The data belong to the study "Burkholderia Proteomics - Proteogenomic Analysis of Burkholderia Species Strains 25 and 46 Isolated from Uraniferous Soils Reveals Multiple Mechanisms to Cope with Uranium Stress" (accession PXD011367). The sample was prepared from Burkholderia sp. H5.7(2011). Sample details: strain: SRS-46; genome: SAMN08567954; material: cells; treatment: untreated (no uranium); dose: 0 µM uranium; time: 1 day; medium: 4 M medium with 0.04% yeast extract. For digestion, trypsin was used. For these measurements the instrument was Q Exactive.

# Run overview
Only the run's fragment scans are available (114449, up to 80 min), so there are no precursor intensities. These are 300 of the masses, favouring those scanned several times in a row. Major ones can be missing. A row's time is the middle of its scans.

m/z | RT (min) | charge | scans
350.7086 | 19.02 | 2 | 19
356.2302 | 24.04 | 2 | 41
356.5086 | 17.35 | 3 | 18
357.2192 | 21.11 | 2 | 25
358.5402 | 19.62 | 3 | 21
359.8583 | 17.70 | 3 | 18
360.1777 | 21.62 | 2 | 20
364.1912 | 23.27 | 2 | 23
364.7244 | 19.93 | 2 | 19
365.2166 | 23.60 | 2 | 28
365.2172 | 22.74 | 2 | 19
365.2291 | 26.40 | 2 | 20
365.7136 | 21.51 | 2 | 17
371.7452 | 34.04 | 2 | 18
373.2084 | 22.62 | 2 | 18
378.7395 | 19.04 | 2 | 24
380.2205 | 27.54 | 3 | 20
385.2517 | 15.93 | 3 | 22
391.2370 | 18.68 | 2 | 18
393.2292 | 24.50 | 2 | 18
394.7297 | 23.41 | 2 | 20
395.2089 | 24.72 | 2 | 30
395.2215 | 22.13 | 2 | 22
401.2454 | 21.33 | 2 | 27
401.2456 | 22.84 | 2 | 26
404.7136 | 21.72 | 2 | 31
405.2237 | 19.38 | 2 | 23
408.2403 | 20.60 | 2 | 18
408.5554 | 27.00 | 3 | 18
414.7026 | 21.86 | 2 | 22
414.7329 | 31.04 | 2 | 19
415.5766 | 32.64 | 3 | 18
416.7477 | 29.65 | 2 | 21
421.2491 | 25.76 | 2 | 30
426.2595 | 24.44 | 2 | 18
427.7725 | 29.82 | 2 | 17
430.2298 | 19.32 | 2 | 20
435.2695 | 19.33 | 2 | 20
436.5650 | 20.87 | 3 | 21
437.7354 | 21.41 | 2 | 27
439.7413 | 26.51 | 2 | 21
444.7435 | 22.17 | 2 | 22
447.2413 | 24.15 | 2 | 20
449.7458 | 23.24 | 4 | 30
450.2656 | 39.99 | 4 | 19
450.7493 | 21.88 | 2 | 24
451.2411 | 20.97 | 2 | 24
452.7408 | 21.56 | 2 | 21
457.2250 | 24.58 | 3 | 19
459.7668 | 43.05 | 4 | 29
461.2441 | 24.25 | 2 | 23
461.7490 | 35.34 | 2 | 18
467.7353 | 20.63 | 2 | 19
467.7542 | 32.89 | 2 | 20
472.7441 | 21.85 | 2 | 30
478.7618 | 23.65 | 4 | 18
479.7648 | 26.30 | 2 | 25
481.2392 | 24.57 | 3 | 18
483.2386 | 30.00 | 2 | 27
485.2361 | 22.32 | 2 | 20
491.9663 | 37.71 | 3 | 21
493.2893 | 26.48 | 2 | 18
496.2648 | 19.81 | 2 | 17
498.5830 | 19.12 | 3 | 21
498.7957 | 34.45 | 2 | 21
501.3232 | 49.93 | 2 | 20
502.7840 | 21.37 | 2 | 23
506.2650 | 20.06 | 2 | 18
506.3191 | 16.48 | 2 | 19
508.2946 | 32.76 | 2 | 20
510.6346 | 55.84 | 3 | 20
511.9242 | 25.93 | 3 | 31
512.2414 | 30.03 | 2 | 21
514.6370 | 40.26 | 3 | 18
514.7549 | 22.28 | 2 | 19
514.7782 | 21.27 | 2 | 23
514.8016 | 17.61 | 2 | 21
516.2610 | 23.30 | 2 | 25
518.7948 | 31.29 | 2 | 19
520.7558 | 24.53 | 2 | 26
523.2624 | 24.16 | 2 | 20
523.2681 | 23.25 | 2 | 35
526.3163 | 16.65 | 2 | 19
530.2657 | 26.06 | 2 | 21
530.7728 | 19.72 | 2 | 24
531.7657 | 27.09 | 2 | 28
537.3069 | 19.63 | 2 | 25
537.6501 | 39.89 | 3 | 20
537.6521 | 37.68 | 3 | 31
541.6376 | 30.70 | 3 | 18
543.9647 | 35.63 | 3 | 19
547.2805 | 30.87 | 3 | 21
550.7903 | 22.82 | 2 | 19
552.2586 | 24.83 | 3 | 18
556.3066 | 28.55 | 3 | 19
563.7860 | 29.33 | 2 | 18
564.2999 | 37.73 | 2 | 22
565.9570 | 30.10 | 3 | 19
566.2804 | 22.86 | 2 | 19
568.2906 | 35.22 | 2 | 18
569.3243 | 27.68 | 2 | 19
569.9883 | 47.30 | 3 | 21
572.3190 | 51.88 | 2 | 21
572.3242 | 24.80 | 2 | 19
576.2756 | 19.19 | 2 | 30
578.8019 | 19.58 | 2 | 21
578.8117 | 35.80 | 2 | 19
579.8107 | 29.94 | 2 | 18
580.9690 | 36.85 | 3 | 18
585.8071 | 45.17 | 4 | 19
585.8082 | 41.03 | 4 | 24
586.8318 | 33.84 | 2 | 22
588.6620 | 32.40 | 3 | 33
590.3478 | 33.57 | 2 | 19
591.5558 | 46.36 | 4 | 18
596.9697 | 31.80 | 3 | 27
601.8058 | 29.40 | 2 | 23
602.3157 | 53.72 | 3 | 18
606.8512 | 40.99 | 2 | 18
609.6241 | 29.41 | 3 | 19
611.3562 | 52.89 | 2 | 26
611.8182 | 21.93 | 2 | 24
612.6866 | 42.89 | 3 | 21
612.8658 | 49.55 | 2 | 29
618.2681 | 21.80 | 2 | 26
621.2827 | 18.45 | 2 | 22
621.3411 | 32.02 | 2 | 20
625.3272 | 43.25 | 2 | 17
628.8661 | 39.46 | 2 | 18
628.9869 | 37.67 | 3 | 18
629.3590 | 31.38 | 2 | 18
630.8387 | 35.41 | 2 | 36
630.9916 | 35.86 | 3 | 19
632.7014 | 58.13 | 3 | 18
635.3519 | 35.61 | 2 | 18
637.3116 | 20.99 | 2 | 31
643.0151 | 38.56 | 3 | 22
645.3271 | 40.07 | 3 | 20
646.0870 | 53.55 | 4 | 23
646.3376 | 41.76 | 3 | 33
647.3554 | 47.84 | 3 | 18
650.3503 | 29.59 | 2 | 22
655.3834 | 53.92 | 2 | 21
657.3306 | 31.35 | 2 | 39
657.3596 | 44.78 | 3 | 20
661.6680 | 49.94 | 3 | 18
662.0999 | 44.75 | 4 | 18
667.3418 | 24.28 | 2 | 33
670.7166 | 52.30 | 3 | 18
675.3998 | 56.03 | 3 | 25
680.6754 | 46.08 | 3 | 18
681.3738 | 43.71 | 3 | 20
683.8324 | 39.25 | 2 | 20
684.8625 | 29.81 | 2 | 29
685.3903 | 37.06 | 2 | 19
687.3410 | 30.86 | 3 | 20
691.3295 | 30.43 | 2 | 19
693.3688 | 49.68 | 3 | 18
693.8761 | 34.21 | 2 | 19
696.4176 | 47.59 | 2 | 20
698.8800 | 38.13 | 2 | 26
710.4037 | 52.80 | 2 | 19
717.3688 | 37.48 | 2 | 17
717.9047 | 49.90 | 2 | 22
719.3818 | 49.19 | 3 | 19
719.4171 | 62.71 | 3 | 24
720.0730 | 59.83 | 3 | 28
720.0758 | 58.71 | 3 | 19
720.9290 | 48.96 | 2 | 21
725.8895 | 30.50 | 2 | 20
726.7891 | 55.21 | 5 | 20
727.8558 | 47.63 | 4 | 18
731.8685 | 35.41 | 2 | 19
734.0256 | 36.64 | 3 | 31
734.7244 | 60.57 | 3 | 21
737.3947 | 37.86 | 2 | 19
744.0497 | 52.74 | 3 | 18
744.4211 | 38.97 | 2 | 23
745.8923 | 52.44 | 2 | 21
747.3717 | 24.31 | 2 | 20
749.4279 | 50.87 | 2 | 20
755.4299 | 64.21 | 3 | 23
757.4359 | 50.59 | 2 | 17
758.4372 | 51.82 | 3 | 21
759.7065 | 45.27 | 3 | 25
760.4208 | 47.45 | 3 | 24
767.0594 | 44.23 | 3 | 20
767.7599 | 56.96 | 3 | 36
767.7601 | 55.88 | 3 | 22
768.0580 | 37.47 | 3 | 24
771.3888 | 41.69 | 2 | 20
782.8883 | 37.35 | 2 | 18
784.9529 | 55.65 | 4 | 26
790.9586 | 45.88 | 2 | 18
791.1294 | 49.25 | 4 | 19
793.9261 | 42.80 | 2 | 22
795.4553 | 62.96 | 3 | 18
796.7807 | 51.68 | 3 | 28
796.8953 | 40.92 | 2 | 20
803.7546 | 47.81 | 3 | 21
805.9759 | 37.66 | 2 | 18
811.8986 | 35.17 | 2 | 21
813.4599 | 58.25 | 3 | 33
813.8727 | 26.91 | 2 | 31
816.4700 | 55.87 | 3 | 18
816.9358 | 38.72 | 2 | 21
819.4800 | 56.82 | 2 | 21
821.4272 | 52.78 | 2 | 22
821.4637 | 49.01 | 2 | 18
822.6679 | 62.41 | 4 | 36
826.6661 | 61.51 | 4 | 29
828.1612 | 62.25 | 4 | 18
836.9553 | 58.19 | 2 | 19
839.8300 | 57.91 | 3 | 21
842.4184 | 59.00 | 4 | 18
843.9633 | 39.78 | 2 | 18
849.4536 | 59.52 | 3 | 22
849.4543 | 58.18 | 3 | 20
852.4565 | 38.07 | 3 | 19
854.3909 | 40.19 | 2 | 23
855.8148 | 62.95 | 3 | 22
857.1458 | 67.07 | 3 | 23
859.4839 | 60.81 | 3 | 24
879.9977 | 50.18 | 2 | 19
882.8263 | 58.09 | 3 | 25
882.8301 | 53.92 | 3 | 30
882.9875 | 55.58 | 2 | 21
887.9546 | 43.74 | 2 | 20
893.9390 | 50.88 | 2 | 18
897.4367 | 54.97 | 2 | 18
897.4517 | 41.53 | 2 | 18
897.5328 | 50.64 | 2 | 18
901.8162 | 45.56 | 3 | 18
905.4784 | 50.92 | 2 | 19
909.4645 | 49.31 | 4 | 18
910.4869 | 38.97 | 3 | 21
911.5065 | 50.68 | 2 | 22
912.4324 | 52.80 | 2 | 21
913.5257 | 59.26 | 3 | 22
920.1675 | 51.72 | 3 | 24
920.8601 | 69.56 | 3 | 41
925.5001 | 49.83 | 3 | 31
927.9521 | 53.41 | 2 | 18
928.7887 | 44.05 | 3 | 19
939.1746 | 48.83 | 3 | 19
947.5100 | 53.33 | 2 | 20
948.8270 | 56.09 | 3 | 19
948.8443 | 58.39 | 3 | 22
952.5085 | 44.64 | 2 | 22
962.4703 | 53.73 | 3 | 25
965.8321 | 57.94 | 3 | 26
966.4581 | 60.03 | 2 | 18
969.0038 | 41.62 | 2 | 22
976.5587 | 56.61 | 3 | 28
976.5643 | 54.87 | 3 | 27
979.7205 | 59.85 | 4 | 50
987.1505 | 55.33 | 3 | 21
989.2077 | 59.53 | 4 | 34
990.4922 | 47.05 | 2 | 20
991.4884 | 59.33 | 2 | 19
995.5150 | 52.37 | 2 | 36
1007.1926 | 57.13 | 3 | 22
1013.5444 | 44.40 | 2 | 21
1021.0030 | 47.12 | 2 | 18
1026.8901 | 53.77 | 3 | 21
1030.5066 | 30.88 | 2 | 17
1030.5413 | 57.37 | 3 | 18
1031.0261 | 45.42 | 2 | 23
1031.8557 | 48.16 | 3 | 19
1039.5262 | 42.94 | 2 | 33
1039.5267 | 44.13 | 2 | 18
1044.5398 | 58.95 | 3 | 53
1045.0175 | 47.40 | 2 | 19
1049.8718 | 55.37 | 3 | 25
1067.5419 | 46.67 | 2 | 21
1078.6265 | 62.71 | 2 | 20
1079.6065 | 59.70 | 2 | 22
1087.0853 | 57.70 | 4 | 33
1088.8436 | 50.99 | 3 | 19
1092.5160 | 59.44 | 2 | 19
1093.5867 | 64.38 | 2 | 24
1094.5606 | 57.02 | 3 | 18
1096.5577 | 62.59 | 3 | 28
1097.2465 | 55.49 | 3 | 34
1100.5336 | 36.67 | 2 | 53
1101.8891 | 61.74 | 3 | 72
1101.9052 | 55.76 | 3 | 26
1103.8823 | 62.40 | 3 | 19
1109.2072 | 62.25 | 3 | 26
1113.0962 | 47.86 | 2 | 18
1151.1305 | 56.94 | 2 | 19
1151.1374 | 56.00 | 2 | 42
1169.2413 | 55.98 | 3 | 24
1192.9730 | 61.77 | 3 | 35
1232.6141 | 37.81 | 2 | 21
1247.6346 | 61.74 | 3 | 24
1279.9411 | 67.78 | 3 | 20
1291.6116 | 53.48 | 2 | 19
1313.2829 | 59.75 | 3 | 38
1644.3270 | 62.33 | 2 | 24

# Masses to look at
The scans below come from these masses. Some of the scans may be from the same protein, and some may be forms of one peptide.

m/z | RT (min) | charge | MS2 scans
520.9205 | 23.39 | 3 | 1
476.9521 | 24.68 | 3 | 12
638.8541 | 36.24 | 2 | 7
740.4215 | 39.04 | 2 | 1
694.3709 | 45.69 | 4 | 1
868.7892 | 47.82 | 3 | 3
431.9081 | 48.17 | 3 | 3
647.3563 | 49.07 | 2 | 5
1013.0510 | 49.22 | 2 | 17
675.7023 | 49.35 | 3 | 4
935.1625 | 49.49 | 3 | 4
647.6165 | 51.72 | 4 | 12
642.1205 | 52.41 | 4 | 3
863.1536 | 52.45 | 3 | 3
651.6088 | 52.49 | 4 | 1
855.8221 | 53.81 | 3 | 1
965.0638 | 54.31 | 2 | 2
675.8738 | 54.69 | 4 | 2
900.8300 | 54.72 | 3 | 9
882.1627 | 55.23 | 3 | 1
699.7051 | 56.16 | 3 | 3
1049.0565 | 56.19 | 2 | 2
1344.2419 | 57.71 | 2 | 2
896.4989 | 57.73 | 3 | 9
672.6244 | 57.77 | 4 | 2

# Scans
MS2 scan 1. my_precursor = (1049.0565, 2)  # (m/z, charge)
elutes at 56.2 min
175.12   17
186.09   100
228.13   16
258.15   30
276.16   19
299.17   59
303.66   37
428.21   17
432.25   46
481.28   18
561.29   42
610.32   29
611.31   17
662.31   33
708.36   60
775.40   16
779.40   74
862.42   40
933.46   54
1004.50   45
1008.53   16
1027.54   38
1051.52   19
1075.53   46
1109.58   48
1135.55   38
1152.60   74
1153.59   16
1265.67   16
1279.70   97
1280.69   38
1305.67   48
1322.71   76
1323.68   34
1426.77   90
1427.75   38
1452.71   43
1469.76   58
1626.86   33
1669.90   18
Proposed sequence: ANLESLFGLTTK[+43.0058]AFEGVEK (confidence 0.65)
From: Phasin (PHA-granule associated protein) (VL15_23155, A0A0J5WHF0, Burkholderia cepacia), if the peptide is right
Ions assigned:
m/z 276.16: y2
m/z 432.25: y4
m/z 561.29: y5
m/z 708.36: y6
m/z 779.40: y7
m/z 1051.52: y9
m/z 1152.60: y10
m/z 1265.67: y11
m/z 1322.71: y12
m/z 1469.76: y13
m/z 1669.90: y15
m/z 186.09: b2
m/z 299.17: b3
m/z 428.21: b4
m/z 775.40: b7
m/z 258.15: y2-H2O
m/z 933.46: y8-NH3
m/z 1135.55: y10-NH3
m/z 1305.67: y12-NH3
m/z 1452.71: y13-NH3
m/z 610.32: b6-H2O
m/z 611.31: b6-NH3
m/z 228.13: internal NL

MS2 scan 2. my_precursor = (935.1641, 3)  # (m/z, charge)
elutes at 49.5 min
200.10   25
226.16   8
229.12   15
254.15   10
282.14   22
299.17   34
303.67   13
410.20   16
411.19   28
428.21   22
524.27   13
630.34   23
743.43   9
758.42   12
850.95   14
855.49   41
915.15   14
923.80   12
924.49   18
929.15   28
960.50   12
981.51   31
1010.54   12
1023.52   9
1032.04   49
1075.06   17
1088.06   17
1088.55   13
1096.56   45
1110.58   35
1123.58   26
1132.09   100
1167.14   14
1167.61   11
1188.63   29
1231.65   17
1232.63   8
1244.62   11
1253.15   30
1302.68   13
Proposed sequence: QAVEIAETNFNAAAAVATK[+43.0058]AASAAASRR (confidence 0.40)
From: a variant or close relative of Phasin (PHA-granule associated protein) (VL15_23155, A0A0J5WHF0, Burkholderia cepacia), if the peptide is right
Ions assigned:
m/z 758.42: y16++
m/z 850.95: y18++
m/z 924.49: y19++
m/z 981.51: y20++
m/z 1032.04: y21++
m/z 1096.56: y22++
m/z 1132.09: y23++
m/z 1188.63: y24++
m/z 1253.15: y25++
m/z 1302.68: y26++
m/z 200.10: b2
m/z 299.17: b3
m/z 428.21: b4
m/z 1023.52: y21-NH3++
m/z 1088.06: y22-NH3++
m/z 1123.58: y23-NH3++
m/z 1244.62: y25-NH3++
m/z 282.14: b3-NH3
m/z 410.20: b4-H2O
m/z 411.19: b4-NH3
m/z 524.27: b5-NH3
m/z 929.15: prec-H2O+++
m/z 229.12: internal VE

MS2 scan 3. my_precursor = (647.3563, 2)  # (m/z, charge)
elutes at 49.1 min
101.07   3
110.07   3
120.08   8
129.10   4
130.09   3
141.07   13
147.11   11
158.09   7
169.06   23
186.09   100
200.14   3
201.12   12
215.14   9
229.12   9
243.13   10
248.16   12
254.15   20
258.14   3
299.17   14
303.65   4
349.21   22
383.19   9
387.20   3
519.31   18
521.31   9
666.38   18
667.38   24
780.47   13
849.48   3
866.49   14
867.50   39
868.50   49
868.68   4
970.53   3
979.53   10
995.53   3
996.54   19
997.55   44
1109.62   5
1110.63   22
Proposed sequence: ANLESLFGLTTK (confidence 0.99)
From: Phasin (PHA-granule associated protein) (VL15_23155, A0A0J5WHF0, Burkholderia cepacia)
Ions assigned:
m/z 147.11: y1
m/z 248.16: y2
m/z 349.21: y3
m/z 519.31: y5
m/z 666.38: y6
m/z 866.49: y8
m/z 995.53: y9
m/z 186.09: b2
m/z 299.17: b3
m/z 129.10: y1-H2O
m/z 130.09: y1-NH3
m/z 169.06: b2-NH3
m/z 158.09: a2
m/z 201.12: internal SL
m/z 215.14: internal LT
m/z 243.13: internal LE
m/z 120.08: F immonium

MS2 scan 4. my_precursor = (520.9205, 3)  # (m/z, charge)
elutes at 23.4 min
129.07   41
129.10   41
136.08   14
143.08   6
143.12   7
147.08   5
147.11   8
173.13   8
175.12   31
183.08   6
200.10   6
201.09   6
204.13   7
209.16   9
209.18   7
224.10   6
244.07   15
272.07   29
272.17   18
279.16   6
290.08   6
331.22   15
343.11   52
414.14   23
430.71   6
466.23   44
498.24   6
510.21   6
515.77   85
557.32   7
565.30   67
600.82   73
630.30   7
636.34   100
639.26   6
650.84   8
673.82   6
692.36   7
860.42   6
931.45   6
Proposed sequence: no reliable match

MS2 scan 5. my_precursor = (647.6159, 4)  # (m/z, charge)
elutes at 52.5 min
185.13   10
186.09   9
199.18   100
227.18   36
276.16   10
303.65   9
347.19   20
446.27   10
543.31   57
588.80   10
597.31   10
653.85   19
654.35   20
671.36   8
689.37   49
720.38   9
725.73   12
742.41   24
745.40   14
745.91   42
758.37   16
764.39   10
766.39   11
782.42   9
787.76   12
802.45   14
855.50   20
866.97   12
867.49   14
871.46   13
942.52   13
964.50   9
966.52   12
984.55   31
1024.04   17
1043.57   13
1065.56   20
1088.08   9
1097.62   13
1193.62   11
Proposed sequence: unknown

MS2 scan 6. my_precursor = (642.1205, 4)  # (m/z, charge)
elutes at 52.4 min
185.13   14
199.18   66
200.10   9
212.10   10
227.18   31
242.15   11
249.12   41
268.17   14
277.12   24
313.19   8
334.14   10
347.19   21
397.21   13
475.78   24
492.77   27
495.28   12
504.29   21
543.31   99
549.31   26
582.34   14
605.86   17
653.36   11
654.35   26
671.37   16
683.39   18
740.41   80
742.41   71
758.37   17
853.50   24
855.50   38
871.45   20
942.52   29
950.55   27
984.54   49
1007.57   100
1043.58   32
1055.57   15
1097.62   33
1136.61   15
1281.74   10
Proposed sequence: LLSVKDAQELIALQASLTQPVAEK (confidence 0.90)
From: a variant or close relative of Phasin (PHA-granule associated protein) (VL15_23155, A0A0J5WHF0, Burkholderia cepacia)
Ions assigned:
m/z 347.19: y3
m/z 543.31: y5
m/z 671.37: y6
m/z 1043.58: y10
m/z 227.18: b2
m/z 855.50: b8
m/z 984.54: b9
m/z 492.77: b9++
m/z 1097.62: b10
m/z 549.31: b10++
m/z 605.86: b11++
m/z 1281.74: b12
m/z 653.36: y6-H2O
m/z 654.35: y6-NH3
m/z 199.18: a2
m/z 185.13: internal IA
m/z 200.10: internal AQ
m/z 242.15: internal LQ
m/z 268.17: internal PVA
m/z 313.19: internal ALQ
m/z 397.21: internal PVAE

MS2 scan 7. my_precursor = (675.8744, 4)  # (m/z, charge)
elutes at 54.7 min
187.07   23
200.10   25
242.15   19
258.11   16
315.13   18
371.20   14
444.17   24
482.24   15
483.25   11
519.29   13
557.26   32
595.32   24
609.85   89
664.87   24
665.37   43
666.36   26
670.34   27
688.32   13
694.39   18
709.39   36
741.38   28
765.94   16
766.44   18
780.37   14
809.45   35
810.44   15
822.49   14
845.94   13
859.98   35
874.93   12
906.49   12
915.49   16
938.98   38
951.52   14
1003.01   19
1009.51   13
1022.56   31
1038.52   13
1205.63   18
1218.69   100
Proposed sequence: no confident match

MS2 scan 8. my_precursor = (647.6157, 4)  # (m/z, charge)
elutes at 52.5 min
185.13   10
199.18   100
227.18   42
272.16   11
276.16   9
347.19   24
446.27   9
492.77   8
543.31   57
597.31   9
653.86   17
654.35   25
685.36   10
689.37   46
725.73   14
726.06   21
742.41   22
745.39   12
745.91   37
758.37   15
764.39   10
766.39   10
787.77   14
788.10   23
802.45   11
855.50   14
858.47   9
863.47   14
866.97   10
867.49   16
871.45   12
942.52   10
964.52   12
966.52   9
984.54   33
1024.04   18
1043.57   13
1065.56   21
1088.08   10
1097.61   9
Proposed sequence: not identified

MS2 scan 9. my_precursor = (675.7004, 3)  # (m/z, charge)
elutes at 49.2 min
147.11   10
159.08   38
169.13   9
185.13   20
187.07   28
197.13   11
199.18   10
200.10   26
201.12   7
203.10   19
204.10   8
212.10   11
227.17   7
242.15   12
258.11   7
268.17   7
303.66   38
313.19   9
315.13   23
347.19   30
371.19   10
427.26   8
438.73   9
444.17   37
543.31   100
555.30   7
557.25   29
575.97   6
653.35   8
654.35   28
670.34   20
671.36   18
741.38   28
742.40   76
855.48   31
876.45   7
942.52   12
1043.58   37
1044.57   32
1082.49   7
Against scan 6, the neutral mass is about 540.37 Da lighter. Shared peaks include that scan's y3 and y5. Shifted by that mass: that scan's b8 to 315.13 (b3 here), b9 to 444.17 (b4 here), b10 to 557.25 (b5 here), b12 to 741.38 (b7 here).
Proposed sequence: DAQELIALQASLTQPVAEK (confidence 0.99)
From: a variant or close relative of Phasin (PHA-granule associated protein) (VL15_23155, A0A0J5WHF0, Burkholderia cepacia)
Ions assigned:
m/z 147.11: y1
m/z 347.19: y3
m/z 543.31: y5
m/z 187.07: b2
m/z 315.13: b3
m/z 444.17: b4
m/z 557.25: b5
m/z 670.34: b6
m/z 741.38: b7
m/z 654.35: y6-NH3
m/z 159.08: a2
m/z 169.13: internal PV-CO
m/z 185.13: internal IA
m/z 197.13: internal PV
m/z 199.18: internal LI-CO
m/z 200.10: internal AQ
m/z 201.12: internal SL
m/z 227.17: internal LI
m/z 242.15: internal LQ
m/z 258.11: internal QE
m/z 268.17: internal PVA
m/z 313.19: internal ALQ
m/z 371.19: internal QEL
m/z 427.26: internal ELIA

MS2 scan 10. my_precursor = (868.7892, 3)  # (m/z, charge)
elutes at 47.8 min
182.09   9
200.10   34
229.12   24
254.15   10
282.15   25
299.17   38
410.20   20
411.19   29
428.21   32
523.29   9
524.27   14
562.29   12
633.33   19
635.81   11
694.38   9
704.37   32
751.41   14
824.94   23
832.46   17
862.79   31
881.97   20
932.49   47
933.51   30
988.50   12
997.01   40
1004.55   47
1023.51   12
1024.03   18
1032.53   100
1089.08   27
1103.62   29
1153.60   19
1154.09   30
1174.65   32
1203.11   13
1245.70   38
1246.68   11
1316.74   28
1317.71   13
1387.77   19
Proposed sequence: QAVEIAETNFNAAAAVATKAASAAASR (confidence 0.99)
From: a variant or close relative of Phasin (PHA-granule associated protein) (VL15_23155, A0A0J5WHF0, Burkholderia cepacia)
Ions assigned:
m/z 562.29: y6
m/z 633.33: y7
m/z 704.37: y8
m/z 832.46: y9
m/z 933.51: y10
m/z 1004.55: y11
m/z 1103.62: y12
m/z 1174.65: y13
m/z 1245.70: y14
m/z 1316.74: y15
m/z 1387.77: y16
m/z 694.38: y16++
m/z 751.41: y17++
m/z 824.94: y18++
m/z 881.97: y19++
m/z 932.49: y20++
m/z 997.01: y21++
m/z 1032.53: y22++
m/z 1089.08: y23++
m/z 1153.60: y24++
m/z 1203.11: y25++
m/z 200.10: b2
m/z 299.17: b3
m/z 428.21: b4
m/z 988.50: y21-NH3++
m/z 1023.51: y22-H2O++
m/z 1024.03: y22-NH3++
m/z 182.09: b2-H2O
m/z 282.15: b3-NH3
m/z 410.20: b4-H2O
m/z 411.19: b4-NH3
m/z 523.29: b5-H2O
m/z 524.27: b5-NH3
m/z 862.79: prec-H2O+++
m/z 229.12: internal VE
m/z 1154.09: y24++ iso1

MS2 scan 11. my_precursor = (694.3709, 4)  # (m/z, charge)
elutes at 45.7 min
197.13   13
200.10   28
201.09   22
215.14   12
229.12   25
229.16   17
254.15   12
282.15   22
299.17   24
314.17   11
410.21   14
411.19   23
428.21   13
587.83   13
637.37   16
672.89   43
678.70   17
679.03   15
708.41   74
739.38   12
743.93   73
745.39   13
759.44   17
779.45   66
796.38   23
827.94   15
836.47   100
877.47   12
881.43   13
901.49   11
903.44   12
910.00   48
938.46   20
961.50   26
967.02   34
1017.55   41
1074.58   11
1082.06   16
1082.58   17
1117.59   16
Proposed sequence: QAVEIAETNFNAAAAVATKAASAAASR[+14.0157]R (confidence 0.50); QAVEIAETNFNAAAAVATK[+14.0157]AASAAASRR (confidence 0.25)
Positional isomers that this scan does not fully resolve.
From: a variant or close relative of Phasin (PHA-granule associated protein) (VL15_23155, A0A0J5WHF0, Burkholderia cepacia), if the peptide is right
Ions assigned (first sequence):
m/z 587.83: y12++
m/z 637.37: y13++
m/z 672.89: y14++
m/z 708.41: y15++
m/z 743.93: y16++
m/z 779.45: y17++
m/z 836.47: y18++
m/z 910.00: y19++
m/z 967.02: y20++
m/z 1017.55: y21++
m/z 678.70: y21+++
m/z 1082.06: y22++
m/z 1117.59: y23++
m/z 745.39: y23+++
m/z 200.10: b2
m/z 299.17: b3
m/z 428.21: b4
m/z 827.94: y18-NH3++
m/z 901.49: y19-NH3++
m/z 282.15: b3-NH3
m/z 410.21: b4-H2O
m/z 411.19: b4-NH3
m/z 938.46: b9-H2O
m/z 201.09: internal AE
m/z 229.12: internal VE
m/z 314.17: internal EIA

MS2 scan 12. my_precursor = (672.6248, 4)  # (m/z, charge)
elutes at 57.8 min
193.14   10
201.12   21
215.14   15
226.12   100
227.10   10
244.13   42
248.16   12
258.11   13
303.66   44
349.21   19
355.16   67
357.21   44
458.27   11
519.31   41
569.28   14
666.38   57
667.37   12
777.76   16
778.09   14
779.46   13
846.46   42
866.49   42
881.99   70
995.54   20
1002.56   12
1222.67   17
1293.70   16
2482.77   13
Against scan 3, this peptide measures about 1393.77 Da heavier. The peaks in common include scan 3's y2, y3, y5, y6, y8 and y9.
Proposed sequence: [+43.0058]-SLLTPEQIAAAQKANLESLFGLTTK (confidence 0.85)
From: Phasin (PHA-granule associated protein) (VL15_23155, A0A0J5WHF0, Burkholderia cepacia)
Ions assigned:
m/z 248.16: y2
m/z 349.21: y3
m/z 519.31: y5
m/z 666.38: y6
m/z 779.46: y7
m/z 866.49: y8
m/z 995.54: y9
m/z 1222.67: y11
m/z 1293.70: y12
m/z 846.46: y16++
m/z 881.99: y17++
m/z 1002.56: y19++
m/z 777.76: y22+++
m/z 244.13: b2
m/z 357.21: b3
m/z 458.27: b4
m/z 226.12: b2-H2O
m/z 201.12: internal SL
m/z 215.14: internal LT
m/z 227.10: internal PE
m/z 258.11: internal EQ
m/z 355.16: internal PEQ

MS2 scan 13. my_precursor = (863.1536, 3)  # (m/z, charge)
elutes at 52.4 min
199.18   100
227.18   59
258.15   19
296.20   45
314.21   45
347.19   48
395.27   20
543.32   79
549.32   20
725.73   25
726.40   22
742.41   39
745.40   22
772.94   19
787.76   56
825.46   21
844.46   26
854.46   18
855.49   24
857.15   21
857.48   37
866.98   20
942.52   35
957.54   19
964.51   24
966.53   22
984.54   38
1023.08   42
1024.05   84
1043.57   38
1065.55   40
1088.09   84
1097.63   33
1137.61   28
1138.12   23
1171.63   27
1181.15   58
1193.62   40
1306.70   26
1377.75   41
Proposed sequence: not identified

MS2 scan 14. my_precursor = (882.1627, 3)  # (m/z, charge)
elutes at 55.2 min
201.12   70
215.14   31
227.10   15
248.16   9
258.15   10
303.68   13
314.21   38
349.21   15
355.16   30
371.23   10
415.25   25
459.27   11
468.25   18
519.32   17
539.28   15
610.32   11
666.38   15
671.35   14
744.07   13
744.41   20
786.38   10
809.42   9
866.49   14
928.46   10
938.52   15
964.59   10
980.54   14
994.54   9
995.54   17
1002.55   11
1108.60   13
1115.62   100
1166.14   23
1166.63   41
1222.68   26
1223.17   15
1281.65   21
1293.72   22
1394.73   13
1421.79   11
Relative to scan 12, this peptide measures about 43.00 Da lighter. Recurring here: that scan's y3, y5, y6, y8, y9, y11, y12 and y19++. Moved by the same mass: that scan's b2 to 201.12, b3 to 314.21, b4 to 415.25.
Proposed sequence: SLLTPEQIAAAQKANLESLFGLTTK (confidence 0.99)
From: Phasin (PHA-granule associated protein) (VL15_23155, A0A0J5WHF0, Burkholderia cepacia)
Ions assigned:
m/z 248.16: y2
m/z 349.21: y3
m/z 519.32: y5
m/z 666.38: y6
m/z 866.49: y8
m/z 995.54: y9
m/z 1222.68: y11
m/z 1293.72: y12
m/z 1421.79: y13
m/z 938.52: y18++
m/z 1002.55: y19++
m/z 1115.62: y21++
m/z 1166.14: y22++
m/z 201.12: b2
m/z 314.21: b3
m/z 415.25: b4
m/z 215.14: internal LT
m/z 227.10: internal PE
m/z 355.16: internal PEQ
m/z 468.25: internal PEQI
m/z 539.28: internal PEQIA
m/z 610.32: internal PEQIAA

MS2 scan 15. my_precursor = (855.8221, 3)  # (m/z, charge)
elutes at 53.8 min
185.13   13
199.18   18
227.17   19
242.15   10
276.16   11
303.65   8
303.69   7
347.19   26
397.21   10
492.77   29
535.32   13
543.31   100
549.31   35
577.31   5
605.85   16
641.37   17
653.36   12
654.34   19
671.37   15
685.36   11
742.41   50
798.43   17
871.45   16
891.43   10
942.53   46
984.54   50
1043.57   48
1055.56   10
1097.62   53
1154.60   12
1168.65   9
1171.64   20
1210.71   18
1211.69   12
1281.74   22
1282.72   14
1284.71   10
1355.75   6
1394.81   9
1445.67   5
Same neutral mass as scan 6, in a different charge state. Recurring here: scan 6's b10, b10++, b11++, b12, y3, y5, y6 and y10.
Proposed sequence: LLSVKDAQELIALQASLTQPVAEK (confidence 0.90)
From: a variant or close relative of Phasin (PHA-granule associated protein) (VL15_23155, A0A0J5WHF0, Burkholderia cepacia)
Ions assigned:
m/z 276.16: y2
m/z 347.19: y3
m/z 543.31: y5
m/z 671.37: y6
m/z 1043.57: y10
m/z 1171.64: y11
m/z 1284.71: y12
m/z 1355.75: y13
m/z 227.17: b2
m/z 984.54: b9
m/z 492.77: b9++
m/z 1097.62: b10
m/z 549.31: b10++
m/z 1210.71: b11
m/z 605.85: b11++
m/z 1281.74: b12
m/z 641.37: b12++
m/z 1394.81: b13
m/z 653.36: y6-H2O
m/z 654.34: y6-NH3
m/z 1154.60: y11-NH3
m/z 577.31: y11-H2O++
m/z 199.18: a2
m/z 185.13: internal IA
m/z 242.15: internal LQ
m/z 397.21: internal PVAE

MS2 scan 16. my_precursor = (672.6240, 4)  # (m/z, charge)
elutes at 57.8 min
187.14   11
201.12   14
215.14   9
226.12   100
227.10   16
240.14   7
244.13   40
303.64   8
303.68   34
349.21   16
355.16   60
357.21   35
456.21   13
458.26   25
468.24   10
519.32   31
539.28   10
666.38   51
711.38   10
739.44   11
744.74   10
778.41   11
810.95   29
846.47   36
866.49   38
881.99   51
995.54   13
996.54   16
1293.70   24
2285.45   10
Same precursor as scan 12 and at about the same time. Recurring here: that scan's y3, y5, y6, y8, y9, y12, y16++ and y17++.
Proposed sequence: [+43.0058]-SLLTPEQIAAAQKANLESLFGLTTK (confidence 0.85)
From: Phasin (PHA-granule associated protein) (VL15_23155, A0A0J5WHF0, Burkholderia cepacia)
Ions assigned:
m/z 349.21: y3
m/z 519.32: y5
m/z 666.38: y6
m/z 866.49: y8
m/z 995.54: y9
m/z 1293.70: y12
m/z 810.95: y15++
m/z 846.47: y16++
m/z 881.99: y17++
m/z 244.13: b2
m/z 357.21: b3
m/z 458.26: b4
m/z 996.54: b9
m/z 226.12: b2-H2O
m/z 187.14: internal LT-CO
m/z 201.12: internal SL
m/z 215.14: internal LT
m/z 227.10: internal PE
m/z 355.16: internal PEQ
m/z 456.21: internal TPEQ
m/z 468.24: internal PEQI
m/z 539.28: internal PEQIA

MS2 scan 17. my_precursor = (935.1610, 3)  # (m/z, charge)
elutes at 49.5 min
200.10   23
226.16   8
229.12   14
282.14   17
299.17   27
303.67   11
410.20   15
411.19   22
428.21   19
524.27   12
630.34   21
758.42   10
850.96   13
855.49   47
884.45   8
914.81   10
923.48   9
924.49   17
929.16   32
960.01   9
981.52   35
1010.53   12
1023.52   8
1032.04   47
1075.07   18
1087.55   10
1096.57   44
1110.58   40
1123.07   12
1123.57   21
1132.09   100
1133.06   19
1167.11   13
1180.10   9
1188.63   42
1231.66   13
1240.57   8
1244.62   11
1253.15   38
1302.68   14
Proposed sequence: QAVEIAETNFNAAAAVATK[+43.0058]AASAAASRR (confidence 0.35)
From: a variant or close relative of Phasin (PHA-granule associated protein) (VL15_23155, A0A0J5WHF0, Burkholderia cepacia), if the peptide is right
Ions assigned:
m/z 758.42: y16++
m/z 850.96: y18++
m/z 924.49: y19++
m/z 981.52: y20++
m/z 1032.04: y21++
m/z 1096.57: y22++
m/z 1132.09: y23++
m/z 1188.63: y24++
m/z 1253.15: y25++
m/z 1302.68: y26++
m/z 200.10: b2
m/z 299.17: b3
m/z 428.21: b4
m/z 1023.52: y21-NH3++
m/z 1087.55: y22-H2O++
m/z 1123.07: y23-H2O++
m/z 1123.57: y23-NH3++
m/z 1180.10: y24-NH3++
m/z 1244.62: y25-NH3++
m/z 282.14: b3-NH3
m/z 410.20: b4-H2O
m/z 411.19: b4-NH3
m/z 524.27: b5-NH3
m/z 929.16: prec-H2O+++
m/z 229.12: internal VE

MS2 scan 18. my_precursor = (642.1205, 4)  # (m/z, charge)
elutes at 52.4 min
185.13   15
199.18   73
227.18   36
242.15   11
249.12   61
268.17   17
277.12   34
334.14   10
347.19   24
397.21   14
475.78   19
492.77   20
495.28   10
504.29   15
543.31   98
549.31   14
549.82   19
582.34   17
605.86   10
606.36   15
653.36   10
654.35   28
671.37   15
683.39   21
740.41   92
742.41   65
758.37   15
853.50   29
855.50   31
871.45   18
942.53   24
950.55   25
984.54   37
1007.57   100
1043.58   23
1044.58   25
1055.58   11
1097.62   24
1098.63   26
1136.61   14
Same precursor as scan 6 and at about the same time. Recurring here: that scan's b9++, b10, b10++, b11++, y3, y5, y6 and y10.
Proposed sequence: LLSVKDAQELIALQASLTQPVAEK (confidence 0.90)
From: a variant or close relative of Phasin (PHA-granule associated protein) (VL15_23155, A0A0J5WHF0, Burkholderia cepacia)
Ions assigned:
m/z 347.19: y3
m/z 543.31: y5
m/z 671.37: y6
m/z 1043.58: y10
m/z 227.18: b2
m/z 855.50: b8
m/z 984.54: b9
m/z 492.77: b9++
m/z 1097.62: b10
m/z 549.31: b10++
m/z 605.86: b11++
m/z 653.36: y6-H2O
m/z 654.35: y6-NH3
m/z 199.18: a2
m/z 268.17: internal PVA
m/z 397.21: internal PVAE
m/z 549.82: b10++ iso1
m/z 606.36: b11++ iso1
m/z 1044.58: y10 iso1
m/z 1098.63: b10 iso1

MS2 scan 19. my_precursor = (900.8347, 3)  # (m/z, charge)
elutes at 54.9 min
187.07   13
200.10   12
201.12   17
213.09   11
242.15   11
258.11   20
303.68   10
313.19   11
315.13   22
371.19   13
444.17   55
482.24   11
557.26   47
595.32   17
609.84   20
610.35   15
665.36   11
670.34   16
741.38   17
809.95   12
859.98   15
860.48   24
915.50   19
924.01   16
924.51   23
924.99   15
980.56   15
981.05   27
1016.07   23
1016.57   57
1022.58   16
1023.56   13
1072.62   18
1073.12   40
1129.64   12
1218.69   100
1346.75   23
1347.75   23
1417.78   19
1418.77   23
Proposed sequence: no peptide assigned

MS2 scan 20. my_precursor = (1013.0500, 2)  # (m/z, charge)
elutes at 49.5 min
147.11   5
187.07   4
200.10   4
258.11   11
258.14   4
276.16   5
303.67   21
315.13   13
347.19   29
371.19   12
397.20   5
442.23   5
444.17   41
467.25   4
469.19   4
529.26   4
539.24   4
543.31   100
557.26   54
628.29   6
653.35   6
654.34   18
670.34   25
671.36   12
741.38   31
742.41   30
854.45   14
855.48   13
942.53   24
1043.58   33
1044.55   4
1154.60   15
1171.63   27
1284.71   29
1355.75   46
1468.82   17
Same neutral mass as scan 9, at another charge and at about the same time. Shared peaks include scan 9's b3, b4, b5, b6, b7, y1, y3 and y5.
Proposed sequence: DAQELIALQASLTQPVAEK (confidence 0.99)
From: a variant or close relative of Phasin (PHA-granule associated protein) (VL15_23155, A0A0J5WHF0, Burkholderia cepacia)
Ions assigned:
m/z 147.11: y1
m/z 276.16: y2
m/z 347.19: y3
m/z 543.31: y5
m/z 1043.58: y10
m/z 1171.63: y11
m/z 1284.71: y12
m/z 1355.75: y13
m/z 187.07: b2
m/z 315.13: b3
m/z 444.17: b4
m/z 557.26: b5
m/z 670.34: b6
m/z 741.38: b7
m/z 258.14: y2-H2O
m/z 654.34: y6-NH3
m/z 1154.60: y11-NH3
m/z 529.26: a5
m/z 200.10: internal AQ
m/z 258.11: internal QE
m/z 371.19: internal QEL
m/z 442.23: internal AQEL

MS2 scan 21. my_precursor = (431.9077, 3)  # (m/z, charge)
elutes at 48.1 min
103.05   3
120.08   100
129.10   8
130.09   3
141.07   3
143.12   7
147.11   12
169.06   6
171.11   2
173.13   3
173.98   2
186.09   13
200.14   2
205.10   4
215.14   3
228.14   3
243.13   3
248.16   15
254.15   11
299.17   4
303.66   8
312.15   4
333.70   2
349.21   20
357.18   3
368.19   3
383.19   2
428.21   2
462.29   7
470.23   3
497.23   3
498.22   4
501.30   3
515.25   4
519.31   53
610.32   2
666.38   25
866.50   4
Same neutral mass as scan 3, in a different charge state. Shared peaks include that scan's b2, b3, y1, y2, y3, y5, y6 and y8.
Proposed sequence: ANLESLFGLTTK (confidence 0.99)
From: Phasin (PHA-granule associated protein) (VL15_23155, A0A0J5WHF0, Burkholderia cepacia)
Ions assigned:
m/z 147.11: y1
m/z 248.16: y2
m/z 349.21: y3
m/z 462.29: y4
m/z 519.31: y5
m/z 666.38: y6
m/z 333.70: y6++
m/z 866.50: y8
m/z 186.09: b2
m/z 299.17: b3
m/z 428.21: b4
m/z 515.25: b5
m/z 129.10: y1-H2O
m/z 130.09: y1-NH3
m/z 501.30: y5-H2O
m/z 169.06: b2-NH3
m/z 497.23: b5-H2O
m/z 498.22: b5-NH3
m/z 610.32: b6-H2O
m/z 143.12: internal GL-CO
m/z 171.11: internal GL
m/z 200.14: internal NL-CO
m/z 205.10: internal FG
m/z 215.14: internal LT
m/z 228.14: internal NL
m/z 243.13: internal LE
m/z 357.18: internal NLE
m/z 120.08: F immonium

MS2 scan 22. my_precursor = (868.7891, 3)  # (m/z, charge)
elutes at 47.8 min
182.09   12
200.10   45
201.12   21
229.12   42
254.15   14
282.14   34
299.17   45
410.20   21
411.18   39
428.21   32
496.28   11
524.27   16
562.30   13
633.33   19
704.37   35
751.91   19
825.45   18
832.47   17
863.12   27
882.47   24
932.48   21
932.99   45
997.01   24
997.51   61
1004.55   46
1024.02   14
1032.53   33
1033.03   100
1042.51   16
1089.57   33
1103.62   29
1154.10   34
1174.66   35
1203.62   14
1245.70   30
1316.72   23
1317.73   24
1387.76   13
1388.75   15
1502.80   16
Same precursor as scan 10 and at about the same time. Recurring here: scan 10's y12, y13, y14, y15, y16, y20++, y21++ and y22++.
Proposed sequence: QAVEIAETNFNAAAAVATKAASAAASR (confidence 0.99)
From: a variant or close relative of Phasin (PHA-granule associated protein) (VL15_23155, A0A0J5WHF0, Burkholderia cepacia)
Ions assigned:
m/z 562.30: y6
m/z 633.33: y7
m/z 704.37: y8
m/z 832.47: y9
m/z 1004.55: y11
m/z 1103.62: y12
m/z 1174.66: y13
m/z 1245.70: y14
m/z 1316.72: y15
m/z 1387.76: y16
m/z 932.48: y20++
m/z 997.01: y21++
m/z 1032.53: y22++
m/z 200.10: b2
m/z 299.17: b3
m/z 428.21: b4
m/z 1024.02: y22-NH3++
m/z 182.09: b2-H2O
m/z 282.14: b3-NH3
m/z 410.20: b4-H2O
m/z 411.18: b4-NH3
m/z 524.27: b5-NH3
m/z 201.12: internal VE-CO
m/z 229.12: internal VE
m/z 932.99: y20++ iso1
m/z 1317.73: y15 iso1
m/z 1388.75: y16 iso1

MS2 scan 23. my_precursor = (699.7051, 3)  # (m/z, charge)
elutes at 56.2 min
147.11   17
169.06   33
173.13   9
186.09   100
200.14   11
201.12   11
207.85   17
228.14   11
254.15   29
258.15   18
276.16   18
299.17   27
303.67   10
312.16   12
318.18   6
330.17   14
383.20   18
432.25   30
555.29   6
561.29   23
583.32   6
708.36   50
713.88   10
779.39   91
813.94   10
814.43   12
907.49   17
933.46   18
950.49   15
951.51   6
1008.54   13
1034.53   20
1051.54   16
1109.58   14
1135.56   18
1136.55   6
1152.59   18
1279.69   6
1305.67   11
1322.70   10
Proposed sequence: unidentified

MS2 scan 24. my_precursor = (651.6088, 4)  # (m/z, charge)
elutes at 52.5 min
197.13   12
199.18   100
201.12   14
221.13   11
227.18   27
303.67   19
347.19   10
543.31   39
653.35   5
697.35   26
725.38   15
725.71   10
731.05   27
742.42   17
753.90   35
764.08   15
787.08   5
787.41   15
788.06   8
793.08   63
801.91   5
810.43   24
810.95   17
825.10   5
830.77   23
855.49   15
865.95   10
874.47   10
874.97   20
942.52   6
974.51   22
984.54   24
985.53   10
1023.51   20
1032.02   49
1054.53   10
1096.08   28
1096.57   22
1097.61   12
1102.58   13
Proposed sequence: no confident match

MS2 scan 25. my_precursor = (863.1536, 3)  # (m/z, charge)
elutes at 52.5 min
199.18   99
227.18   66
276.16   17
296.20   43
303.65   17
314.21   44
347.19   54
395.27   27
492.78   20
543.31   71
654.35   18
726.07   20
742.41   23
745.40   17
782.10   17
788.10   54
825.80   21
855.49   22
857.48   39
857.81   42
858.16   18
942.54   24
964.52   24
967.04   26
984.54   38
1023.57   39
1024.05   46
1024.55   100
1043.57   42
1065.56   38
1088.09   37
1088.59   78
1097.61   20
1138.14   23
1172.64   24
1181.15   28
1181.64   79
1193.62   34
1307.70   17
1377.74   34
Proposed sequence: not identified

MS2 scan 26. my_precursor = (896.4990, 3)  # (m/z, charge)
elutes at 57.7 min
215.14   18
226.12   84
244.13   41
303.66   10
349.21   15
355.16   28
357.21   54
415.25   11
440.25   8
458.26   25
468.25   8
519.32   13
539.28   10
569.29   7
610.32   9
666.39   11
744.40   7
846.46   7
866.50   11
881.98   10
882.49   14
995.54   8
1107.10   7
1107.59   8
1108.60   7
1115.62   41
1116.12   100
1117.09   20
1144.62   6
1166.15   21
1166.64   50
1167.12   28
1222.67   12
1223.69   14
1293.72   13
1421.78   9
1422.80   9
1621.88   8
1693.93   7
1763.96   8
Same neutral mass as scan 12, in a different charge state and at about the same time. Recurring here: scan 12's y5, y6, y8, y9, y11, y12, y16++ and y17++.
Proposed sequence: [+43.0058]-SLLTPEQIAAAQKANLESLFGLTTK (confidence 0.90)
From: Phasin (PHA-granule associated protein) (VL15_23155, A0A0J5WHF0, Burkholderia cepacia)
Ions assigned:
m/z 349.21: y3
m/z 519.32: y5
m/z 666.39: y6
m/z 866.50: y8
m/z 995.54: y9
m/z 1108.60: y10
m/z 1222.67: y11
m/z 1293.72: y12
m/z 1421.78: y13
m/z 846.46: y16++
m/z 881.98: y17++
m/z 1115.62: y21++
m/z 1166.15: y22++
m/z 244.13: b2
m/z 357.21: b3
m/z 458.26: b4
m/z 1107.10: y21-NH3++
m/z 226.12: b2-H2O
m/z 440.25: b4-H2O
m/z 215.14: internal LT
m/z 355.16: internal PEQ
m/z 468.25: internal PEQI
m/z 539.28: internal PEQIA
m/z 610.32: internal PEQIAA
m/z 882.49: y17++ iso1
m/z 1116.12: y21++ iso1

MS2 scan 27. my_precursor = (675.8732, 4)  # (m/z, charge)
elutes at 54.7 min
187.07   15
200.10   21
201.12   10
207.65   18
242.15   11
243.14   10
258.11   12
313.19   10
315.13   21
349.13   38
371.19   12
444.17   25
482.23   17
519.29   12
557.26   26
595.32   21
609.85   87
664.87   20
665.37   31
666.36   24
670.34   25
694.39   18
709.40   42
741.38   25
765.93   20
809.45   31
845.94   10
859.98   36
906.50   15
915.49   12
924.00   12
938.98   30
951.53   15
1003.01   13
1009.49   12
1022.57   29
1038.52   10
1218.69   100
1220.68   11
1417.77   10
Proposed sequence: not identified

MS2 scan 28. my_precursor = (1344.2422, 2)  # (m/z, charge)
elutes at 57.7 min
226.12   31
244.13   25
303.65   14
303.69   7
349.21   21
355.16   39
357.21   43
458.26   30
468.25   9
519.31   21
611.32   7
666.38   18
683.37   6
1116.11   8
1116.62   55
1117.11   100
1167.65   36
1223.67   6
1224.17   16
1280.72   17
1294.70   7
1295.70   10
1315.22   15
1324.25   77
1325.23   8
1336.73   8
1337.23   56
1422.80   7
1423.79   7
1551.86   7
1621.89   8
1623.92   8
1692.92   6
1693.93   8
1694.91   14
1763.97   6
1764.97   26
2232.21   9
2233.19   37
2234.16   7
Proposed sequence: [+43.0058]-SLLTPEQIAAAQKANLESLFGLTTK (confidence 0.35)
From: Phasin (PHA-granule associated protein) (VL15_23155, A0A0J5WHF0, Burkholderia cepacia), if the peptide is right
Ions assigned:
m/z 349.21: y3
m/z 519.31: y5
m/z 666.38: y6
m/z 244.13: b2
m/z 357.21: b3
m/z 458.26: b4
m/z 1692.92: b16
m/z 226.12: b2-H2O
m/z 355.16: internal PEQ
m/z 468.25: internal PEQI
m/z 1693.93: b16 iso1

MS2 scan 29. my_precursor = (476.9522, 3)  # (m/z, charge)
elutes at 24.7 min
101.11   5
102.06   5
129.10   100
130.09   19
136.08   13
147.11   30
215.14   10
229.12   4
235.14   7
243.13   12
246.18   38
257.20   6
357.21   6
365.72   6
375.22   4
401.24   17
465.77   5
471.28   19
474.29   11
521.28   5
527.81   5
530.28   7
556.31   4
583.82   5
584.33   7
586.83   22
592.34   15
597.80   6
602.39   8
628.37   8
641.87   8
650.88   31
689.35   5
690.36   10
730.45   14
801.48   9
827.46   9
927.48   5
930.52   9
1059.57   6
Proposed sequence: KKLPPGANPEHLK (confidence 0.90)
From: Ankyrin repeats (3 copies) (NCTC10661_01089, A0AAE8NBB8, Burkholderia cepacia)
Ions assigned:
m/z 147.11: y1
m/z 1059.57: y10
m/z 530.28: y10++
m/z 586.83: y11++
m/z 650.88: y12++
m/z 257.20: b2
m/z 129.10: b2++
m/z 641.87: b12++
m/z 130.09: y1-NH3
m/z 521.28: y10-H2O++
m/z 101.11: a1
m/z 471.28: prec-NH3+++
m/z 102.06: E immonium

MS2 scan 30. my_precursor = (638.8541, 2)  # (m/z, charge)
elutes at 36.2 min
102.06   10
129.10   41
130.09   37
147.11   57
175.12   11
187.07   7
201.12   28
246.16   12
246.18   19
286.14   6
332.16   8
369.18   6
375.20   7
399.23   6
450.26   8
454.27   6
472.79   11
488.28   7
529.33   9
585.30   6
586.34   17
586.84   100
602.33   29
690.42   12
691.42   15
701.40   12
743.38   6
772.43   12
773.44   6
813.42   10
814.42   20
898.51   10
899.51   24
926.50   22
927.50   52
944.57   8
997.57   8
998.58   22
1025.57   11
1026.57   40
Proposed sequence: not identified
Part of the spectrum fits: RIEVGKENTTIIDGAGEAVNIEAR, 4+, precursor 639.59. Ions: y1 175.12, y2 246.16, y3 375.20, b3 399.23, y4 488.28, y5 602.33, y6 701.40, y7 772.43, b8 926.50

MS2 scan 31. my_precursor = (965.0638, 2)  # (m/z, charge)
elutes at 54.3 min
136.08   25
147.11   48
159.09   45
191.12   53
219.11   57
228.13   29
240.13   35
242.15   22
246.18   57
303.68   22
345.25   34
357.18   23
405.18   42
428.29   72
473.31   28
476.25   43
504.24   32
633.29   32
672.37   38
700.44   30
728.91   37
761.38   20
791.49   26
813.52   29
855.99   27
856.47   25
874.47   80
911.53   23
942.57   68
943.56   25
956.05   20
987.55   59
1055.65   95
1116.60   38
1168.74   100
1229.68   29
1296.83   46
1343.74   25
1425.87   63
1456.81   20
Proposed sequence: AFEGVEKLIELNLQVVK (confidence 0.99)
From: Phasin (PHA-granule associated protein) (VL15_23155, A0A0J5WHF0, Burkholderia cepacia)
Ions assigned:
m/z 147.11: y1
m/z 246.18: y2
m/z 345.25: y3
m/z 473.31: y4
m/z 700.44: y6
m/z 813.52: y7
m/z 942.57: y8
m/z 1055.65: y9
m/z 1168.74: y10
m/z 1296.83: y11
m/z 1425.87: y12
m/z 791.49: y14++
m/z 219.11: b2
m/z 405.18: b4
m/z 504.24: b5
m/z 633.29: b6
m/z 761.38: b7
m/z 874.47: b8
m/z 987.55: b9
m/z 1116.60: b10
m/z 1229.68: b11
m/z 672.37: b12++
m/z 1456.81: b13
m/z 728.91: b13++
m/z 191.12: a2
m/z 476.25: a5
m/z 956.05: prec-H2O++
m/z 228.13: internal LN
m/z 242.15: internal LQ
m/z 357.18: internal ELN

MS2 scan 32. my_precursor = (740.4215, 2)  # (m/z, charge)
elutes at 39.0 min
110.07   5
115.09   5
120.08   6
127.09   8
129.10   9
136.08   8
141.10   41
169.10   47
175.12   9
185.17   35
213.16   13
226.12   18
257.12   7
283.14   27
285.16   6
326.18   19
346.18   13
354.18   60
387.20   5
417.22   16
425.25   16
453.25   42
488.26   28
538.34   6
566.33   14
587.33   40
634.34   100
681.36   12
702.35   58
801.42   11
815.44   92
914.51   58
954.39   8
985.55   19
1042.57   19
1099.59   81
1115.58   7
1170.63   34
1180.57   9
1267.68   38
Proposed sequence: LVPAGGAVLDVAAGGGR (confidence 0.99)
From: Class I SAM-dependent methyltransferase (CO711_02530, A0ABM6NNP0, Burkholderia cepacia)
Ions assigned:
m/z 175.12: y1
m/z 346.18: y4
m/z 417.22: y5
m/z 488.26: y6
m/z 587.33: y7
m/z 702.35: y8
m/z 815.44: y9
m/z 914.51: y10
m/z 985.55: y11
m/z 1042.57: y12
m/z 1099.59: y13
m/z 1170.63: y14
m/z 1267.68: y15
m/z 634.34: y15++
m/z 213.16: b2
m/z 566.33: b7
m/z 185.17: a2
m/z 538.34: a7
m/z 141.10: internal PA-CO
m/z 169.10: internal PA
m/z 226.12: internal PAG
m/z 257.12: internal AGGA
m/z 283.14: internal PAGG
m/z 285.16: internal GGAV
m/z 354.18: internal PAGGA
m/z 453.25: internal PAGGAV

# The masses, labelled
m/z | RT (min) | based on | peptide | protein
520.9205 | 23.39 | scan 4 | not assigned | -
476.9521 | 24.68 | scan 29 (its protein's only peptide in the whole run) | KKLPPGANPEHLK | Ankyrin repeats (3 copies) (A0AAE8NBB8) (rests on one peptide)
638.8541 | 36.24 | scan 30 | not assigned | -
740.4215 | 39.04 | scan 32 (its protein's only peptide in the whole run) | LVPAGGAVLDVAAGGGR | Class I SAM-dependent methyltransferase (A0ABM6NNP0) (rests on one peptide)
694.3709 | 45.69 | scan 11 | QAVEIAETNFNAAAAVATKAASAAASR[+14.0157]R (only a guess) | a variant or close relative of Phasin (PHA-granule associated protein) (A0A0J5WHF0), if the peptide is right
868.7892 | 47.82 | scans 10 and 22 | QAVEIAETNFNAAAAVATKAASAAASR | a variant or close relative of Phasin (PHA-granule associated protein) (A0A0J5WHF0)
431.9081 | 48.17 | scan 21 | ANLESLFGLTTK | Phasin (PHA-granule associated protein) (A0A0J5WHF0)
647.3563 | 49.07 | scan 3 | ANLESLFGLTTK | Phasin (PHA-granule associated protein) (A0A0J5WHF0)
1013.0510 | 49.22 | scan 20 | DAQELIALQASLTQPVAEK | a variant or close relative of Phasin (PHA-granule associated protein) (A0A0J5WHF0)
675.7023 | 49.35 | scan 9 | DAQELIALQASLTQPVAEK | a variant or close relative of Phasin (PHA-granule associated protein) (A0A0J5WHF0)
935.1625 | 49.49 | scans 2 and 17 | QAVEIAETNFNAAAAVATK[+43.0058]AASAAASRR (only a guess) | a variant or close relative of Phasin (PHA-granule associated protein) (A0A0J5WHF0), if the peptide is right
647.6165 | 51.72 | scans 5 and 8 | not assigned | -
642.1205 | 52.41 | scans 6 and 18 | LLSVKDAQELIALQASLTQPVAEK | a variant or close relative of Phasin (PHA-granule associated protein) (A0A0J5WHF0)
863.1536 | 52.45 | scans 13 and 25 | not assigned | -
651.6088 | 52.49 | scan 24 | not assigned | -
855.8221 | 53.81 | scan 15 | LLSVKDAQELIALQASLTQPVAEK | a variant or close relative of Phasin (PHA-granule associated protein) (A0A0J5WHF0)
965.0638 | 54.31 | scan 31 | AFEGVEKLIELNLQVVK | Phasin (PHA-granule associated protein) (A0A0J5WHF0)
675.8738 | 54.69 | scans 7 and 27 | not assigned | -
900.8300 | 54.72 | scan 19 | not assigned | -
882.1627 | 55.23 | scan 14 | SLLTPEQIAAAQKANLESLFGLTTK | Phasin (PHA-granule associated protein) (A0A0J5WHF0)
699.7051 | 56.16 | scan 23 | not assigned | -
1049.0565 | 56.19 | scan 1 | ANLESLFGLTTK[+43.0058]AFEGVEK (uncertain) | Phasin (PHA-granule associated protein) (A0A0J5WHF0), if the peptide is right
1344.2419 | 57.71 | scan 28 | [+43.0058]-SLLTPEQIAAAQKANLESLFGLTTK (only a guess) | Phasin (PHA-granule associated protein) (A0A0J5WHF0), if the peptide is right
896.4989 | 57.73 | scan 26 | [+43.0058]-SLLTPEQIAAAQKANLESLFGLTTK | Phasin (PHA-granule associated protein) (A0A0J5WHF0)
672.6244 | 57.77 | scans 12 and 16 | [+43.0058]-SLLTPEQIAAAQKANLESLFGLTTK | Phasin (PHA-granule associated protein) (A0A0J5WHF0)

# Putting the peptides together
- Scans 3, 6, 9, 10, 12, 14, 15, 16, 18, 20, 21, 22, 26 and 31: 6 peptides of Phasin (PHA-granule associated protein) (VL15_23155, A0A0J5WHF0, Burkholderia cepacia) or of its close relatives. Scans 1, 2, 11, 17 and 28 may belong here too.